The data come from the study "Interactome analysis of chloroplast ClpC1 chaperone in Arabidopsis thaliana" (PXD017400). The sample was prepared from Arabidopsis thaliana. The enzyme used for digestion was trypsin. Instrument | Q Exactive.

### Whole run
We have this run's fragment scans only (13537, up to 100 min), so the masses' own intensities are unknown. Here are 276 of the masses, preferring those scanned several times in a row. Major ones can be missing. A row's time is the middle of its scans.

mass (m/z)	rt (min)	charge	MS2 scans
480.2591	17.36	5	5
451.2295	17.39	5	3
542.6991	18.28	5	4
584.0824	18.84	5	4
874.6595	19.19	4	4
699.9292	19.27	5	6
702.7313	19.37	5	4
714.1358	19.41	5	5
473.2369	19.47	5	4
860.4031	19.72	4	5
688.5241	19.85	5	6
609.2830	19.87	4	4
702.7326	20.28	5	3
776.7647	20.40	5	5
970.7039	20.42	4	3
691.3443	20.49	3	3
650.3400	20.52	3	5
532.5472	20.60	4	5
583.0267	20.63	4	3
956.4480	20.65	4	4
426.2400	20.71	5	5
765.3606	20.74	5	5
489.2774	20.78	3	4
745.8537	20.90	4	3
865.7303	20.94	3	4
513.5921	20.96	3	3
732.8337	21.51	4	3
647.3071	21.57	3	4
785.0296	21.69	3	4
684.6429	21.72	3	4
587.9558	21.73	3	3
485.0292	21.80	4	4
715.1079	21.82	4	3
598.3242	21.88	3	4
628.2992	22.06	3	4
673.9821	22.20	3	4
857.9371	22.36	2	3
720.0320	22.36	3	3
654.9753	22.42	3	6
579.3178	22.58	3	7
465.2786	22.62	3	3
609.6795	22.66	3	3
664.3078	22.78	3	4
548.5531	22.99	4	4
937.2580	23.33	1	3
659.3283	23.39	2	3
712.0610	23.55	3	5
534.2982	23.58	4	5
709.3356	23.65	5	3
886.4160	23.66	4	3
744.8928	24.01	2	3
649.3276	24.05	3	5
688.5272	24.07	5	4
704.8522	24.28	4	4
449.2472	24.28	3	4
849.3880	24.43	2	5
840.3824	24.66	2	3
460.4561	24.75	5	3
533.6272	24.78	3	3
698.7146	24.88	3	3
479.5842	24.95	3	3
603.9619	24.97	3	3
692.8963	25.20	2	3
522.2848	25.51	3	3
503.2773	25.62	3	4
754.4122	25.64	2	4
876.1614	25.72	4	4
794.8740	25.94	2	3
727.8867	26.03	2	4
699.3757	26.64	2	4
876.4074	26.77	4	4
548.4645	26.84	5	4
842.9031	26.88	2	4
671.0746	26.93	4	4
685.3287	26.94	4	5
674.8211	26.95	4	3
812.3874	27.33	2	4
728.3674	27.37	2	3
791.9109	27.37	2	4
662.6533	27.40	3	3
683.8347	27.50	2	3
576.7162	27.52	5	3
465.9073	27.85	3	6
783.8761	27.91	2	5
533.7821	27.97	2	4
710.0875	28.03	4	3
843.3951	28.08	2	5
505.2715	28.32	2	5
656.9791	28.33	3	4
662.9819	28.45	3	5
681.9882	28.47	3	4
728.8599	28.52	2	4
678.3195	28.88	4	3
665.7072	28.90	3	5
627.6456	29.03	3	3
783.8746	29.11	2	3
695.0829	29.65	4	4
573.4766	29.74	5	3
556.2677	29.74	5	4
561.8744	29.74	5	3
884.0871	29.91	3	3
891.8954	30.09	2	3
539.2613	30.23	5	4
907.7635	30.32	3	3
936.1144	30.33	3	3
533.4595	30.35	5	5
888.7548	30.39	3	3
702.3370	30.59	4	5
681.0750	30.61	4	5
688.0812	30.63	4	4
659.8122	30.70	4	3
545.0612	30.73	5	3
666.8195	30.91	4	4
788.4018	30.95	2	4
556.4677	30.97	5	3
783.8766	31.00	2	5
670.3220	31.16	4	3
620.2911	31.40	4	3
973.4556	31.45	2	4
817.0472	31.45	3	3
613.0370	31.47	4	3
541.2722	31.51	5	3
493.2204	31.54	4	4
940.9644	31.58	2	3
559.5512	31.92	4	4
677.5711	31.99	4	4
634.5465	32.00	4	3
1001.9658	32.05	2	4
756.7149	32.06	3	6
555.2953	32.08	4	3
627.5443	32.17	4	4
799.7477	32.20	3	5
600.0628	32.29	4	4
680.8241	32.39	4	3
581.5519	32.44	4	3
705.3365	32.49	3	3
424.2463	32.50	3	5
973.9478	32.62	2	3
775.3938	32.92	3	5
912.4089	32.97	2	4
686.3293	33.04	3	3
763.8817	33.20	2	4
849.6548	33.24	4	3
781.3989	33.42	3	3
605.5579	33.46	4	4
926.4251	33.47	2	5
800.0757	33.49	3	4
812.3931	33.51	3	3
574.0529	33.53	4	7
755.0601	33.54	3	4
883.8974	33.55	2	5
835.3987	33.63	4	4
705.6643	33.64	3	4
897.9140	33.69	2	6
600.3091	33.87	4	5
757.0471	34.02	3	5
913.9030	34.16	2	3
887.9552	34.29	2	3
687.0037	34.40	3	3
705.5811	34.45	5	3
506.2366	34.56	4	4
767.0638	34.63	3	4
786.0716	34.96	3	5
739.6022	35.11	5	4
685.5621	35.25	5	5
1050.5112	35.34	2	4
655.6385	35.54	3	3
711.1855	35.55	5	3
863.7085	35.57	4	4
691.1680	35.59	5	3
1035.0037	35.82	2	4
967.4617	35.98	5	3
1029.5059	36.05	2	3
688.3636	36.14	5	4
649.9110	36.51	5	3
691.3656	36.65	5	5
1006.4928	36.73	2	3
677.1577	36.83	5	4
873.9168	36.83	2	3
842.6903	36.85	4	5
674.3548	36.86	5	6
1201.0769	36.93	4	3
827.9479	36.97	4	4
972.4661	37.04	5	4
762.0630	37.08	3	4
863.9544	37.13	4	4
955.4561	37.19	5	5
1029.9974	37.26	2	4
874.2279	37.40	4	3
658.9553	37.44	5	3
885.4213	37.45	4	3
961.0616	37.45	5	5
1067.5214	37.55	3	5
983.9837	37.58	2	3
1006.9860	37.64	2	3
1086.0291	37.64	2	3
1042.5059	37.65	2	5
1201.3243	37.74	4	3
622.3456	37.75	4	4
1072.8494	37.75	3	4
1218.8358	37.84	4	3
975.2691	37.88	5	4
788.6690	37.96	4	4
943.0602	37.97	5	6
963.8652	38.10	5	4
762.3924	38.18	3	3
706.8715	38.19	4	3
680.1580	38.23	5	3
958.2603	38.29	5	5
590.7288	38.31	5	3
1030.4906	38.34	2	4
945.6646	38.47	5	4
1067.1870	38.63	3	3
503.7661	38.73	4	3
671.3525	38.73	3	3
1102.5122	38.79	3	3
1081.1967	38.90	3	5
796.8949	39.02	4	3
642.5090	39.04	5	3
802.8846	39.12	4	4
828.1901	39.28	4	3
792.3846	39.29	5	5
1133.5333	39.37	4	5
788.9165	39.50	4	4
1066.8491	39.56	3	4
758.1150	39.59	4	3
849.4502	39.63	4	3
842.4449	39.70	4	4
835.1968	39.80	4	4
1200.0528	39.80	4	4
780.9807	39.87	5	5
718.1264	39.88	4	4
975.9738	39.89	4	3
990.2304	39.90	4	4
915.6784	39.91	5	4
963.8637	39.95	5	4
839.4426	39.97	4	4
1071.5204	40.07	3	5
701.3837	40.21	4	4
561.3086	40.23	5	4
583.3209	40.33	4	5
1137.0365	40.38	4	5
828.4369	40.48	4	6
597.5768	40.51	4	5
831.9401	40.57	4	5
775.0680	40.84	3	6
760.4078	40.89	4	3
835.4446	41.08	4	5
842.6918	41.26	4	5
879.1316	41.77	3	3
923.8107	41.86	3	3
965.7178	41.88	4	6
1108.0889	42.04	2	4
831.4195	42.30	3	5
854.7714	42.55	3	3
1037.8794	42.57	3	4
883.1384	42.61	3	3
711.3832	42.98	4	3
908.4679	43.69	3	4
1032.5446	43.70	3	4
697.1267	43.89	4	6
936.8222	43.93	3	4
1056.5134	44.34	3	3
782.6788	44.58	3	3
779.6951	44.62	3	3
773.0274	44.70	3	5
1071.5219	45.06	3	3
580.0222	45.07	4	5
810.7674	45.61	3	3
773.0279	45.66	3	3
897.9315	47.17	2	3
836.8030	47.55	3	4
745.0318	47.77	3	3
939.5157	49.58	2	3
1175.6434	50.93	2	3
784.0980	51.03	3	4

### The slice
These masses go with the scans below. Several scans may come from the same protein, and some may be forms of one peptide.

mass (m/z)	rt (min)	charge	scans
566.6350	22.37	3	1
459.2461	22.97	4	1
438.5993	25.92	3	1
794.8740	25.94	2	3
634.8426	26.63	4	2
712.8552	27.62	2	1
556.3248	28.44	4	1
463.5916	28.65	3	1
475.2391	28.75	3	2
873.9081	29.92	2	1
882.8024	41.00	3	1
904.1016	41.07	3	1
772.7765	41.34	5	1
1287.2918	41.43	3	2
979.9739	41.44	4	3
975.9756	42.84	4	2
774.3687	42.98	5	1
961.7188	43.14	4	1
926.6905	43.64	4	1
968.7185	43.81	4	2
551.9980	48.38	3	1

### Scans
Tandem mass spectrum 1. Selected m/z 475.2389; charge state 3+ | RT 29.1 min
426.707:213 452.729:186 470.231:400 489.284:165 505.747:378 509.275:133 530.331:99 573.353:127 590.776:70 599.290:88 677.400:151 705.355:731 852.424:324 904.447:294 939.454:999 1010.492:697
Putative IDs:
  LNWASFS(fo)TGEKR: outside chance
  INWASFS(fo)TGEKR: outside chance
  LNWASFST(fo)GEKR: outside chance
From: Polyadenylate-binding protein RBP47A (RBP47A, F4I3B3) (or a close relative), if the peptide is right
Assignments (top candidate): 939.454 = y8, 705.355 = y6, 1010.492 = y9, 470.231 = y8^2, 505.747 = y9^2, 852.424 = y7, 489.284 = y4

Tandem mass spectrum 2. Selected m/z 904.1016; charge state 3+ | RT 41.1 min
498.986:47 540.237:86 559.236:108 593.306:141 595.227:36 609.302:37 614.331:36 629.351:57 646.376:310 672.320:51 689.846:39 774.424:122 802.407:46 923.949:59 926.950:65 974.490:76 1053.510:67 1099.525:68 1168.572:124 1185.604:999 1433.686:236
Putative IDs:
  SAAEEALQSFSGVTM(ox)PNAEQPFRLN: probable
From: Polyadenylate-binding protein RBP47A (RBP47A, F4I3B3)
Assignments: 1185.604 = y10, 646.376 = y5, 1433.686 = y12, 593.306 = y10^2, 1168.572 = y10-NH3, 774.424 = y6, 559.236 = b6, 672.320 = b7

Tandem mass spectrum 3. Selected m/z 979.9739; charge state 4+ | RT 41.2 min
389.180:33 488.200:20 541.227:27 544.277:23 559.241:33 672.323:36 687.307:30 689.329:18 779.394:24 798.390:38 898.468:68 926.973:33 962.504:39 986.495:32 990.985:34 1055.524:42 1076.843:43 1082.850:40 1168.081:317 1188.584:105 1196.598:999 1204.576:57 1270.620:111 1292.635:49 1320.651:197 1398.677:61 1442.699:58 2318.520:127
Putative IDs:
  SAAEEALQSFSGVTM(ox)PNAE(cam)QPFRLNWASFSTGEKR: outside chance
From: Polyadenylate-binding protein RBP47A (RBP47A, F4I3B3), if the peptide is right
Assignments: 1196.598 = y20^2, 1320.651 = y22^2, 898.468 = y15^2, 1398.677 = y24^2, 1055.524 = y17^2, 962.504 = y16^2, 672.323 = b7, 559.241 = b6, 541.227 = b6-H2O, 488.200 = b5

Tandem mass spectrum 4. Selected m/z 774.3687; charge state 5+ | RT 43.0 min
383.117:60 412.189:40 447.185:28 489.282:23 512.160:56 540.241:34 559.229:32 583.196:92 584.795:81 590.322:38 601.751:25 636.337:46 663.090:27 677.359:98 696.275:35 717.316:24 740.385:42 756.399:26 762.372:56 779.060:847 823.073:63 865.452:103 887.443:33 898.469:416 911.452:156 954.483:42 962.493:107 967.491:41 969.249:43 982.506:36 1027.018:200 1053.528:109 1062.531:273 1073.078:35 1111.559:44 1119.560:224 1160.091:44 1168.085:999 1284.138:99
Putative IDs:
  SAAEEALQSFSGVTMPNAEQPFRLNWASFSTGEKR plus an aluminium ion in place of three protons (+23.958 Da), site not determined: probable
From: Polyadenylate-binding protein RBP47A (RBP47A, F4I3B3)
Assignments: 1168.085 = y20^2, 779.060 = y20^3, 898.469 = y15^2, 1062.531 = y18^2, 1119.560 = y19^2, 1027.018 = y17^2, 911.452 = y8, 1053.528 = y18-H2O^2, 962.493 = y16^2, 1284.138 = y22^2, 677.359 = y6, 583.196 = b6, 584.795 = y10^2, 383.117 = b4, 512.160 = b5, 590.322 = y5, 982.506 = y9, 696.275 = b7, 540.241 = int PNAEQ, 489.282 = y4

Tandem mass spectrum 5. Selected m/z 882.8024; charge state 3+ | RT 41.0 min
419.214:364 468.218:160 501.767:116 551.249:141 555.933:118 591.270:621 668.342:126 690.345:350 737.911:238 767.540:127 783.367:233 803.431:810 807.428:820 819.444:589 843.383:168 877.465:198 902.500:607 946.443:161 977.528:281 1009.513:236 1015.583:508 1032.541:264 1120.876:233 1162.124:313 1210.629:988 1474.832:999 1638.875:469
Putative IDs:
  (ac)-ALPNQQTVDYPSFKLVIVGDGGTGK: probable
From: hypothetical protein (AT9943_LOCUS19623, A0A7G2FBV7) (or a close relative)
Assignments: 1474.832 = y15, 1210.629 = y23^2, 807.428 = y23^3, 803.431 = y9, 591.270 = y7, 902.500 = y10, 819.444 = y16^2, 1015.583 = y11, 690.345 = y8, 1032.541 = y20-NH3^2, 737.911 = y15^2, 1009.513 = b9, 668.342 = int PNQQTV

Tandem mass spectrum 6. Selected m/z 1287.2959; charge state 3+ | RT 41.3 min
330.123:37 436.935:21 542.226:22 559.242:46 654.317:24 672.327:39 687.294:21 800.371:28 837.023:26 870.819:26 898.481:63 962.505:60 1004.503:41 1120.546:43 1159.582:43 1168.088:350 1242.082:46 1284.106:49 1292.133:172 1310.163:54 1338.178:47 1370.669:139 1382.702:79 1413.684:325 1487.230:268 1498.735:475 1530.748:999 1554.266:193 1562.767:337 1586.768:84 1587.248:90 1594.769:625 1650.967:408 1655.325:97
Against scan 2, the neutral mass is about 1149.58 Da heavier. Recurring here: scan 2's b6 and b7. Shifted by that mass, divided by the ion's charge: that scan's y10^2 to 1168.088 (y20^2 here).
Putative IDs:
  SAAEEALQSFSGVTM(ox)PNAEQPFRLNWASFSTGEKR: probable
From: Polyadenylate-binding protein RBP47A (RBP47A, F4I3B3)
Assignments: 1530.748 = y27^2, 1594.769 = y28^2, 1168.088 = y20^2, 1562.767 = y28-CH4SO^2, 1413.684 = y25^2, 1487.230 = y26^2, 1292.133 = y22^2, 898.481 = y15^2, 962.505 = y16^2, 559.242 = b6, 1159.582 = y20-NH3^2, 672.327 = b7, 800.371 = b8, 654.317 = b7-H2O

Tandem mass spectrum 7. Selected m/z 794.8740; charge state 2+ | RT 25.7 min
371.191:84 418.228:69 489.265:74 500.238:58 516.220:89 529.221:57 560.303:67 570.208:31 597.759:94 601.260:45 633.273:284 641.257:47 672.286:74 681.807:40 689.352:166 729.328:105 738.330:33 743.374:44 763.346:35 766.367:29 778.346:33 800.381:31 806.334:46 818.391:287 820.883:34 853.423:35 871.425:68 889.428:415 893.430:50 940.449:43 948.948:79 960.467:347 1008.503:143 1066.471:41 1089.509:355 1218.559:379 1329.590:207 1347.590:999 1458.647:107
Putative IDs:
  LQEEEAAEEAAEAAK: secure
From: Large ribosomal subunit protein uL29c (RPL29, Q9FJP3)
Assignments: 1347.590 = y13, 889.428 = y9, 1218.559 = y12, 1089.509 = y11, 960.467 = y10, 818.391 = y8, 1329.590 = y13-H2O, 689.352 = y7, 1458.647 = y14-NH3, 729.328 = y14-H2O^2, 371.191 = b3, 489.265 = y5, 418.228 = y4, 871.425 = y9-H2O, 560.303 = y6, 500.238 = b4, 601.260 = y12-NH3^2, 738.330 = y14^2, 800.381 = y8-H2O

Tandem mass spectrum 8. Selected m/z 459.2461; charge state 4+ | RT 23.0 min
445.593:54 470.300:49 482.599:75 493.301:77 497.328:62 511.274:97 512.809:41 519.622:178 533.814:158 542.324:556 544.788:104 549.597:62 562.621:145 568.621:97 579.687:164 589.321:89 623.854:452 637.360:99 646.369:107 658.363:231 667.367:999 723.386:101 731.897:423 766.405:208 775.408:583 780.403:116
Putative IDs:
  IGNSESYGSELLRRPR: probable
From: Protein DCL homolog, chloroplastic (DCL, Q9C642)
Assignments: 667.367 = y11^2, 775.408 = y13^2, 542.324 = y9^2, 623.854 = y10^2, 731.897 = y12^2, 658.363 = y11-H2O^2, 766.405 = y13-H2O^2, 533.814 = y9-NH3^2, 723.386 = y12-NH3^2, 470.300 = y7^2

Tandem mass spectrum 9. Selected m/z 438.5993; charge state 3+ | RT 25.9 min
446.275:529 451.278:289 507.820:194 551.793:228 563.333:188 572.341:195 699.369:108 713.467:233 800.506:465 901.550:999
Putative IDs:
  GIEITSLSRPIK: probable
From: ADP-ribosyl cyclase/cyclic ADP-ribose hydrolase (B7U881)
Assignments: 901.550 = y8, 800.506 = y7, 451.278 = y8^2, 713.467 = y6, 572.341 = y10^2, 507.820 = y9^2, 563.333 = y10-H2O^2

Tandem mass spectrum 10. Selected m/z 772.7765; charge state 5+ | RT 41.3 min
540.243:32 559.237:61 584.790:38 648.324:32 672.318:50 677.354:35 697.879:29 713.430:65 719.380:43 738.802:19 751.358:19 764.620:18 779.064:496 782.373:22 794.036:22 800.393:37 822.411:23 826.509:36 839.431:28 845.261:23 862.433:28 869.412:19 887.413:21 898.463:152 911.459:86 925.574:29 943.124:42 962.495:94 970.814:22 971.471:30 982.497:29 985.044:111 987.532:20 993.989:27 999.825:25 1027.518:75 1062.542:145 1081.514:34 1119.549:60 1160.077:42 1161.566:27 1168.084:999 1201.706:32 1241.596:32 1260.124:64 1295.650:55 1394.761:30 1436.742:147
The same neutral mass as scan 6, in a different charge state and at about the same time. The peaks in common include scan 6's b6, b7, y15^2, y16^2 and y20^2.
Putative IDs:
  SAAEEALQSFSGVTM(ox)PNAEQPFRLNWASFSTGEKR: probable
From: Polyadenylate-binding protein RBP47A (RBP47A, F4I3B3)
Assignments: 1168.084 = y20^2, 779.064 = y20^3, 898.463 = y15^2, 1062.542 = y18^2, 962.495 = y16^2, 911.459 = y8, 559.237 = b6, 1119.549 = y19^2, 672.318 = b7, 584.790 = y10^2, 800.393 = b8, 677.354 = y6, 540.243 = int PNAEQ, 1241.596 = y21^2, 982.497 = y9, 782.373 = b8-H2O, 887.413 = b9, 869.412 = b9-H2O

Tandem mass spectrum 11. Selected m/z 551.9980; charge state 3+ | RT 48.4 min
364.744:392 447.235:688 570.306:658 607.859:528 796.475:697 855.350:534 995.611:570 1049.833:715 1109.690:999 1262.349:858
Putative IDs:
  VGFLEIAKLIGPHFL: uncertain
From: hypothetical protein (At4g34290, A0A178UX40), if the peptide is right
Assignments: 796.475 = y7, 570.306 = y5, 995.611 = y9

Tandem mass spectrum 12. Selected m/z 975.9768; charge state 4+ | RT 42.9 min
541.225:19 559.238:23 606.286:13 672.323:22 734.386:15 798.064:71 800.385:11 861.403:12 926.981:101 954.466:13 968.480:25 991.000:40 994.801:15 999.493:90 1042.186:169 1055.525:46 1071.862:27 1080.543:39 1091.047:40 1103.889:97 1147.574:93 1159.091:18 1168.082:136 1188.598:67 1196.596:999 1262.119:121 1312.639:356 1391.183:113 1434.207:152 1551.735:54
Putative IDs:
  SAAEEALQSFSGVTMPNAEQPFRLNWASFSTGEK(cam)R: outside chance
  SAAEEALQSFSGVTMPNAEQPFRLNWASFSTGE(cam)KR: outside chance
Positional isomers that this scan does not fully resolve.
From: Polyadenylate-binding protein RBP47A (RBP47A, F4I3B3), if the peptide is right
Assignments (top candidate): 1196.596 = y20^2, 1312.639 = y22^2, 1434.207 = y25^2, 1262.119 = y21^2, 926.981 = y15^2, 798.064 = y20^3, 1055.525 = y17^2, 1091.047 = y18^2, 991.000 = y16^2, 968.480 = y8, 559.238 = b6, 672.323 = b7, 541.225 = b6-H2O, 734.386 = y6, 800.385 = b8

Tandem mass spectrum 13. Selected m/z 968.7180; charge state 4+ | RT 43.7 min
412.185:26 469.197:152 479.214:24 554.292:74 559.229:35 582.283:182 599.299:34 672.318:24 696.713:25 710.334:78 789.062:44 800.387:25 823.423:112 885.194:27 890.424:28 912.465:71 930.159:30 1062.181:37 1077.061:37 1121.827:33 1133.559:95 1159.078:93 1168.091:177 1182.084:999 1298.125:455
Putative IDs:
  SAAEEALQSFSGVTMPNAEQPFRLNWAS(fo)FSTGEKR: outside chance
  SAAEEALQSFSGVTMPNAEQPFRLNWASFS(fo)TGEKR: outside chance
  SAAEEALQSFSGVTMPNAEQPFRLNWASFST(fo)GEKR: outside chance
Positional isomers that this scan does not fully resolve.
From: Polyadenylate-binding protein RBP47A (RBP47A, F4I3B3), if the peptide is right
Assignments (top candidate): 1182.084 = y20^2, 1298.125 = y22^2, 1133.559 = y19^2, 912.465 = y15^2, 559.229 = b6, 412.185 = int PNAE, 800.387 = b8, 672.318 = b7

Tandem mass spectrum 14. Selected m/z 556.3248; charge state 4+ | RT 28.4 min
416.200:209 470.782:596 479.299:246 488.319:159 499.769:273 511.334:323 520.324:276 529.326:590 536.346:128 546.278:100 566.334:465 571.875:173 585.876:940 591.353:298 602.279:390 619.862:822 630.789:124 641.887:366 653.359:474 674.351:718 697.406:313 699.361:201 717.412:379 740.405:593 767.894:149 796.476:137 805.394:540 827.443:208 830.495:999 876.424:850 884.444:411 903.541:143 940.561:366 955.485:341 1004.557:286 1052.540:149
Putative IDs:
  TVRFNVLKVIPAGSSSSFGKK: secure
From: Small ribosomal subunit protein uS17z (RPS11A, P16181)
Assignments: 830.495 = b7, 585.876 = b10^2, 470.782 = b8-H2O^2, 740.405 = y7, 529.326 = b9^2, 653.359 = y6, 566.334 = y5, 884.444 = y9, 717.412 = b6, 940.561 = b8-H2O, 955.485 = y10, 520.324 = b9-H2O^2, 479.299 = y4, 1052.540 = y11

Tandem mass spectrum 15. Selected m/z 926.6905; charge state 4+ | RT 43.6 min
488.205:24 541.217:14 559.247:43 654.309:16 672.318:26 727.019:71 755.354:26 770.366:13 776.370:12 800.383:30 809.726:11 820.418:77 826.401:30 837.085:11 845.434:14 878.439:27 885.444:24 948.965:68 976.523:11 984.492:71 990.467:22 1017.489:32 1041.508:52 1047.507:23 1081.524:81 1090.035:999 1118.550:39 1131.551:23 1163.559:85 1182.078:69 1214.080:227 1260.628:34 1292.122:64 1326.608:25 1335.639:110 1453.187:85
Relative to scan 10, this peptide measures about 156.11 Da lighter. Recurring here: scan 10's b6, b7 and b8. Moved by the same mass, divided by the ion's charge: that scan's y8 to 755.354 (y7 here), y9 to 826.401 (y8 here), y15^2 to 820.418 (y14^2 here), y18^2 to 984.492 (y17^2 here), y19^2 to 1041.508 (y18^2 here).
Putative IDs:
  SAAEEALQSFSGVTM(ox)PNAEQPFRLNWASFSTGEK: probable
From: Polyadenylate-binding protein RBP47A (RBP47A, F4I3B3)
Assignments: 1090.035 = y19^2, 1214.080 = y21^2, 1335.639 = y24^2, 1163.559 = y20^2, 1081.524 = y19-NH3^2, 820.418 = y14^2, 727.019 = y19^3, 984.492 = y17^2, 1182.078 = y21-CH4SO^2, 948.965 = y16^2, 1292.122 = y23^2, 1041.508 = y18^2, 559.247 = b6, 826.401 = y8, 800.383 = b8, 755.354 = y7, 672.318 = b7, 1326.608 = y24-H2O^2, 488.205 = b5, 1131.551 = y20-CH4SO^2, 654.309 = b7-H2O, 541.217 = b6-H2O, 809.726 = y21^3

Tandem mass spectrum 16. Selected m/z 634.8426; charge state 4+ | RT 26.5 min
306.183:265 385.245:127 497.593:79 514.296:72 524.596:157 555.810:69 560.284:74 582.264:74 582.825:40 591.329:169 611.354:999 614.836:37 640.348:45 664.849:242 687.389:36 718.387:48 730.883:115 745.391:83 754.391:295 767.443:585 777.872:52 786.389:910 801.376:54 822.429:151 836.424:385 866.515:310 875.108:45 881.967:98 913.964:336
Putative IDs:
  GIM(ox)KPRPVSQAM(ox)QDVVGVPEIPR: probable
From: hypothetical protein (At4g34290, A0A178UX40)
Assignments: 611.354 = y5, 786.389 = b14^2, 767.443 = y7, 913.964 = b17^2, 866.515 = y8, 306.183 = y5^2, 664.849 = b12^2, 591.329 = b11^2, 524.596 = b14^3, 514.296 = y4, 555.810 = b10^2, 777.872 = b14-NH3^2

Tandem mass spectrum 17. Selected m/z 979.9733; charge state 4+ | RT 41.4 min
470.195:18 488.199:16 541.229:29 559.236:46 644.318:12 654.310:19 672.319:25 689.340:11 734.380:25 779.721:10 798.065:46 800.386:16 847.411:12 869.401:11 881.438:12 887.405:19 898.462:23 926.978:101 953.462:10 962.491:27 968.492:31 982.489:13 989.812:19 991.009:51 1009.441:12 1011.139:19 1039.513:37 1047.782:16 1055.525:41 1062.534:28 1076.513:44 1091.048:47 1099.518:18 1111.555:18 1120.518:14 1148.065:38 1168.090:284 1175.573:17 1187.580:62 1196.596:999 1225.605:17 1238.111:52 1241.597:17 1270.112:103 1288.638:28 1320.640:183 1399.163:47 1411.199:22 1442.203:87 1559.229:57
Compared with scan 6, the neutral mass is about 57.00 Da heavier. The peaks in common include scan 6's b6, b7 and b8. Moved by the same mass, divided by the ion's charge: that scan's y15^2 to 926.978, y16^2 to 991.009, y20^2 to 1196.596, y22^2 to 1320.640, y25^2 to 1442.203.
Putative IDs:
  SAAEEALQSFSGVTM(ox)PNAEQPFRLNWASFSTGEK(cam)R: uncertain
  SAAEEALQSFSGVTM(ox)PNAEQPFRLNWASFSTGE(cam)KR: outside chance
Positional isomers that this scan does not fully resolve.
From: Polyadenylate-binding protein RBP47A (RBP47A, F4I3B3), if the peptide is right
Assignments (top candidate): 1196.596 = y20^2, 1320.640 = y22^2, 1270.112 = y21^2, 926.978 = y15^2, 1442.203 = y25^2, 1187.580 = y20-H2O^2, 1559.229 = y27^2, 1238.111 = y21-CH4SO^2, 991.009 = y16^2, 1091.048 = y18^2, 559.236 = b6, 798.065 = y20^3, 1055.525 = y17^2, 1148.065 = y19^2, 1039.513 = y9, 968.492 = y8, 541.229 = b6-H2O, 1288.638 = y22-CH4SO^2, 734.380 = y6, 672.319 = b7, 887.405 = b9, 654.310 = b7-H2O, 470.195 = b5-H2O, 1225.605 = y10, 488.199 = b5, 800.386 = b8, 982.489 = y16-NH3^2, 881.438 = y7, 869.401 = b9-H2O

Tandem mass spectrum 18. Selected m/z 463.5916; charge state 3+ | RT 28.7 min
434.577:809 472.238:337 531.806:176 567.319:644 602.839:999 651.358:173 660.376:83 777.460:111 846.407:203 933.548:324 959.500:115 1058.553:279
Putative IDs:
  SPAAEGVFRDIVK: secure
From: ADP-ribosyl cyclase/cyclic ADP-ribose hydrolase (B7U881)
Assignments: 602.839 = y11^2, 434.577 = y12^3, 567.319 = y10^2, 933.548 = y8, 531.806 = y9^2, 651.358 = y12^2, 777.460 = y6

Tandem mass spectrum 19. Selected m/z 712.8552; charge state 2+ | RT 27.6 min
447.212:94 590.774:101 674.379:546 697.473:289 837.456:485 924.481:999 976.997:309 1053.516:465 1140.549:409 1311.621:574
Putative IDs:
  IGNSESYGSELLR: secure
From: Protein DCL homolog, chloroplastic (DCL, Q9C642)
Assignments: 924.481 = y8, 1311.621 = y12, 674.379 = y6, 837.456 = y7, 1053.516 = y9, 1140.549 = y10

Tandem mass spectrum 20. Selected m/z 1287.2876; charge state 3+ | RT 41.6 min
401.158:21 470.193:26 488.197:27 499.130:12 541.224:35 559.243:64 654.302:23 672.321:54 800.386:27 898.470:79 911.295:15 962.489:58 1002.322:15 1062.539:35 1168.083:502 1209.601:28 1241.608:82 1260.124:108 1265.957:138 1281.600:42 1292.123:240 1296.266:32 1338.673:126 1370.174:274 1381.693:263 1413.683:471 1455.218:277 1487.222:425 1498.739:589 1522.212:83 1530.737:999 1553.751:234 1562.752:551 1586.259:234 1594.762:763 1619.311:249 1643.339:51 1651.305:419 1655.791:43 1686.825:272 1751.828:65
The same neutral mass as scan 10, at another charge and at about the same time. The peaks in common include that scan's b6, b7, b8, y15^2, y16^2, y18^2, y20^2 and y21^2.
Putative IDs:
  SAAEEALQSFSGVTM(ox)PNAEQPFRLNWASFSTGEKR: probable
From: Polyadenylate-binding protein RBP47A (RBP47A, F4I3B3)
Assignments: 1530.737 = y27^2, 1594.762 = y28^2, 1498.739 = y27-CH4SO^2, 1168.083 = y20^2, 1413.683 = y25^2, 1487.222 = y26^2, 1651.305 = y29^2, 1455.218 = y26-CH4SO^2, 1370.174 = y24^2, 1686.825 = y30^2, 1381.693 = y25-CH4SO^2, 1619.311 = y29-CH4SO^2, 1292.123 = y22^2, 1586.259 = y28-NH3^2, 1265.957 = precursor-CH4SO^3, 1260.124 = y22-CH4SO^2, 1522.212 = y27-NH3^2, 1241.608 = y21^2, 898.470 = y15^2, 559.243 = b6, 962.489 = y16^2, 672.321 = b7, 1281.600 = precursor-NH3^3, 541.224 = b6-H2O, 1062.539 = y18^2, 1209.601 = y21-CH4SO^2, 800.386 = b8, 488.197 = b5, 470.193 = b5-H2O, 654.302 = b7-H2O

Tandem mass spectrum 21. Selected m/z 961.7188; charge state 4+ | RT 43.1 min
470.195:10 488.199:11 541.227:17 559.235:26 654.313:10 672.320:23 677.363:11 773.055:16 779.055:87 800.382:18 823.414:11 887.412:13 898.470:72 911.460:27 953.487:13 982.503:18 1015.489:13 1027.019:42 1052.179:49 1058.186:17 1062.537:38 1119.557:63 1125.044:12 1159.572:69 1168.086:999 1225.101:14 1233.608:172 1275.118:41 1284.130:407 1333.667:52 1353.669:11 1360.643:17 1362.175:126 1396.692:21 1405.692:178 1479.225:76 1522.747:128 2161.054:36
Against scan 20, the neutral mass is about 15.99 Da lighter. The peaks in common include that scan's b5, b6, b7, b8, y15^2, y18^2 and y20^2. Shifted by that mass, divided by the ion's charge: that scan's y21^2 to 1233.608, y22^2 to 1284.130, y24^2 to 1362.175, y25^2 to 1405.692, y26^2 to 1479.225.
Putative IDs:
  SAAEEALQSFSGVTMPNAEQPFRLNWASFSTGEKR: secure
From: Polyadenylate-binding protein RBP47A (RBP47A, F4I3B3)
Assignments: 1168.086 = y20^2, 1284.130 = y22^2, 1405.692 = y25^2, 1233.608 = y21^2, 1522.747 = y27^2, 1362.175 = y24^2, 779.055 = y20^3, 1479.225 = y26^2, 898.470 = y15^2, 1159.572 = y20-NH3^2, 1119.557 = y19^2, 1333.667 = y23^2, 1027.019 = y17^2, 1275.118 = y22-H2O^2, 1062.537 = y18^2, 911.460 = y8, 559.235 = b6, 672.320 = b7, 1396.692 = y25-H2O^2, 982.503 = y9, 800.382 = b8, 1058.186 = y28^3, 1360.643 = b14-H2O, 541.227 = b6-H2O, 1225.101 = y21-NH3^2, 887.412 = b9, 1015.489 = y27^3, 953.487 = y16-H2O^2, 1353.669 = y24-NH3^2, 677.363 = y6, 488.199 = b5, 654.313 = b7-H2O

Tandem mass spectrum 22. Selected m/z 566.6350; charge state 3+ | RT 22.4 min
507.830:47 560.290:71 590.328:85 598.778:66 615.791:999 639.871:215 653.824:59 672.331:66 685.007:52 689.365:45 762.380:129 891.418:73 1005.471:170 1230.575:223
Putative IDs:
  IQLIPQNEGDASKER: probable
From: hypothetical protein (AT9943_LOCUS2835, A0A7G2DXR5)
Assignments: 615.791 = y11^2, 1230.575 = y11, 1005.471 = y9, 762.380 = y7, 590.328 = y5, 891.418 = y8, 672.331 = y12^2, 689.365 = b13-NH3^2

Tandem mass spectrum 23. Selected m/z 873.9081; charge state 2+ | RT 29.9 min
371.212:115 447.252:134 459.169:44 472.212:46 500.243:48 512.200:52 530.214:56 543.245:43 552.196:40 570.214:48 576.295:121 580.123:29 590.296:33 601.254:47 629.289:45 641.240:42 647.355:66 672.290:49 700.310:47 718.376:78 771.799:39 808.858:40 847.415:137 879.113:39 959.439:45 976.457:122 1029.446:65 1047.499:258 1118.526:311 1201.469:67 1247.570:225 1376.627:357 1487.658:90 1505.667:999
Relative to scan 7, the neutral mass is about 158.07 Da heavier. Recurring here: that scan's b4. Moved by the same mass: that scan's y4 to 576.295 (y6 here), y6 to 718.376 (y8 here), y7 to 847.415 (y9 here), y8 to 976.457 (y10 here), y9 to 1047.499 (y11 here).
Putative IDs:
  LQEEEAAEEAAEAAKSA: secure
From: Large ribosomal subunit protein uL29c (RPL29, Q9FJP3)
Assignments: 1505.667 = y15, 1376.627 = y14, 1118.526 = y12, 1047.499 = y11, 1247.570 = y13, 847.415 = y9, 447.252 = y5, 976.457 = y10, 576.295 = y6, 1487.658 = y15-H2O, 718.376 = y8, 1029.446 = b9, 500.243 = b4, 700.310 = b6, 629.289 = b5, 959.439 = y10-NH3, 808.858 = y16-NH3^2

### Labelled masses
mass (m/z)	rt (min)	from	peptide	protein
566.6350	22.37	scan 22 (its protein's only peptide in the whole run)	IQLIPQNEGDASKER	hypothetical protein (A0A7G2DXR5) (rests on one peptide)
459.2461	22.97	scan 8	IGNSESYGSELLRRPR	DCL
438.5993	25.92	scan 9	GIEITSLSRPIK	ADP-ribosyl cyclase/cyclic ADP-ribose hydrolase (B7U881)
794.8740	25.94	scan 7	LQEEEAAEEAAEAAK	RPL29
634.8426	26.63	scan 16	GIM(ox)KPRPVSQAM(ox)QDVVGVPEIPR	hypothetical protein (A0A178UX40)
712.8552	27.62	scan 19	IGNSESYGSELLR	DCL
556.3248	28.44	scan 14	TVRFNVLKVIPAGSSSSFGKK	RPS11A
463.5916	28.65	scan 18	SPAAEGVFRDIVK	ADP-ribosyl cyclase/cyclic ADP-ribose hydrolase (B7U881)
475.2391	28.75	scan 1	LNWASFS(fo)TGEKR (only a guess)	RBP47A (or a close relative), if the peptide is right
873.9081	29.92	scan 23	LQEEEAAEEAAEAAKSA	RPL29
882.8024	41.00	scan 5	(ac)-ALPNQQTVDYPSFKLVIVGDGGTGK	hypothetical protein (A0A7G2FBV7) (or a close relative)
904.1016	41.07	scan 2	SAAEEALQSFSGVTM(ox)PNAEQPFRLN	RBP47A
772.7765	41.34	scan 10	SAAEEALQSFSGVTM(ox)PNAEQPFRLNWASFSTGEKR	RBP47A
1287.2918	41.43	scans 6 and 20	SAAEEALQSFSGVTM(ox)PNAEQPFRLNWASFSTGEKR	RBP47A
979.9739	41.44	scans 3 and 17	SAAEEALQSFSGVTM(ox)PNAEQPFRLNWASFSTGEK(cam)R (uncertain)	RBP47A, if the peptide is right
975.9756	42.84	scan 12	SAAEEALQSFSGVTMPNAEQPFRLNWASFSTGEK(cam)R (only a guess)	RBP47A, if the peptide is right
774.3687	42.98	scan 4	SAAEEALQSFSGVTMPNAEQPFRLNWASFSTGEKR with an aluminium ion in place of three protons (+23.958 Da); the site is not settled	RBP47A
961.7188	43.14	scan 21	SAAEEALQSFSGVTMPNAEQPFRLNWASFSTGEKR	RBP47A
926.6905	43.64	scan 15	SAAEEALQSFSGVTM(ox)PNAEQPFRLNWASFSTGEK	RBP47A
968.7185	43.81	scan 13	SAAEEALQSFSGVTMPNAEQPFRLNWAS(fo)FSTGEKR (only a guess)	RBP47A, if the peptide is right
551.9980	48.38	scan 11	VGFLEIAKLIGPHFL (uncertain)	hypothetical protein (A0A178UX40), if the peptide is right

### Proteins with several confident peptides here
- Scans 2, 4, 6, 10, 15, 20 and 21: 3 peptides of Polyadenylate-binding protein RBP47A (RBP47A, F4I3B3). These scans cover residues 171-205 of its 445 residues. Scans 1, 3, 12, 13 and 17 may belong here too.
- Scans 7 and 23: 2 peptides of Large ribosomal subunit protein uL29c (RPL29, Q9FJP3). These scans cover residues 157-173 of its 173 residues.
- Scans 8 and 19: 2 peptides of Protein DCL homolog, chloroplastic (DCL, Q9C642). These scans cover residues 59-74 of its 219 residues.
- Scans 9 and 18: 2 peptides of ADP-ribosyl cyclase/cyclic ADP-ribose hydrolase (B7U881). These scans cover residues 28-40 and 76-87 of its 1093 residues.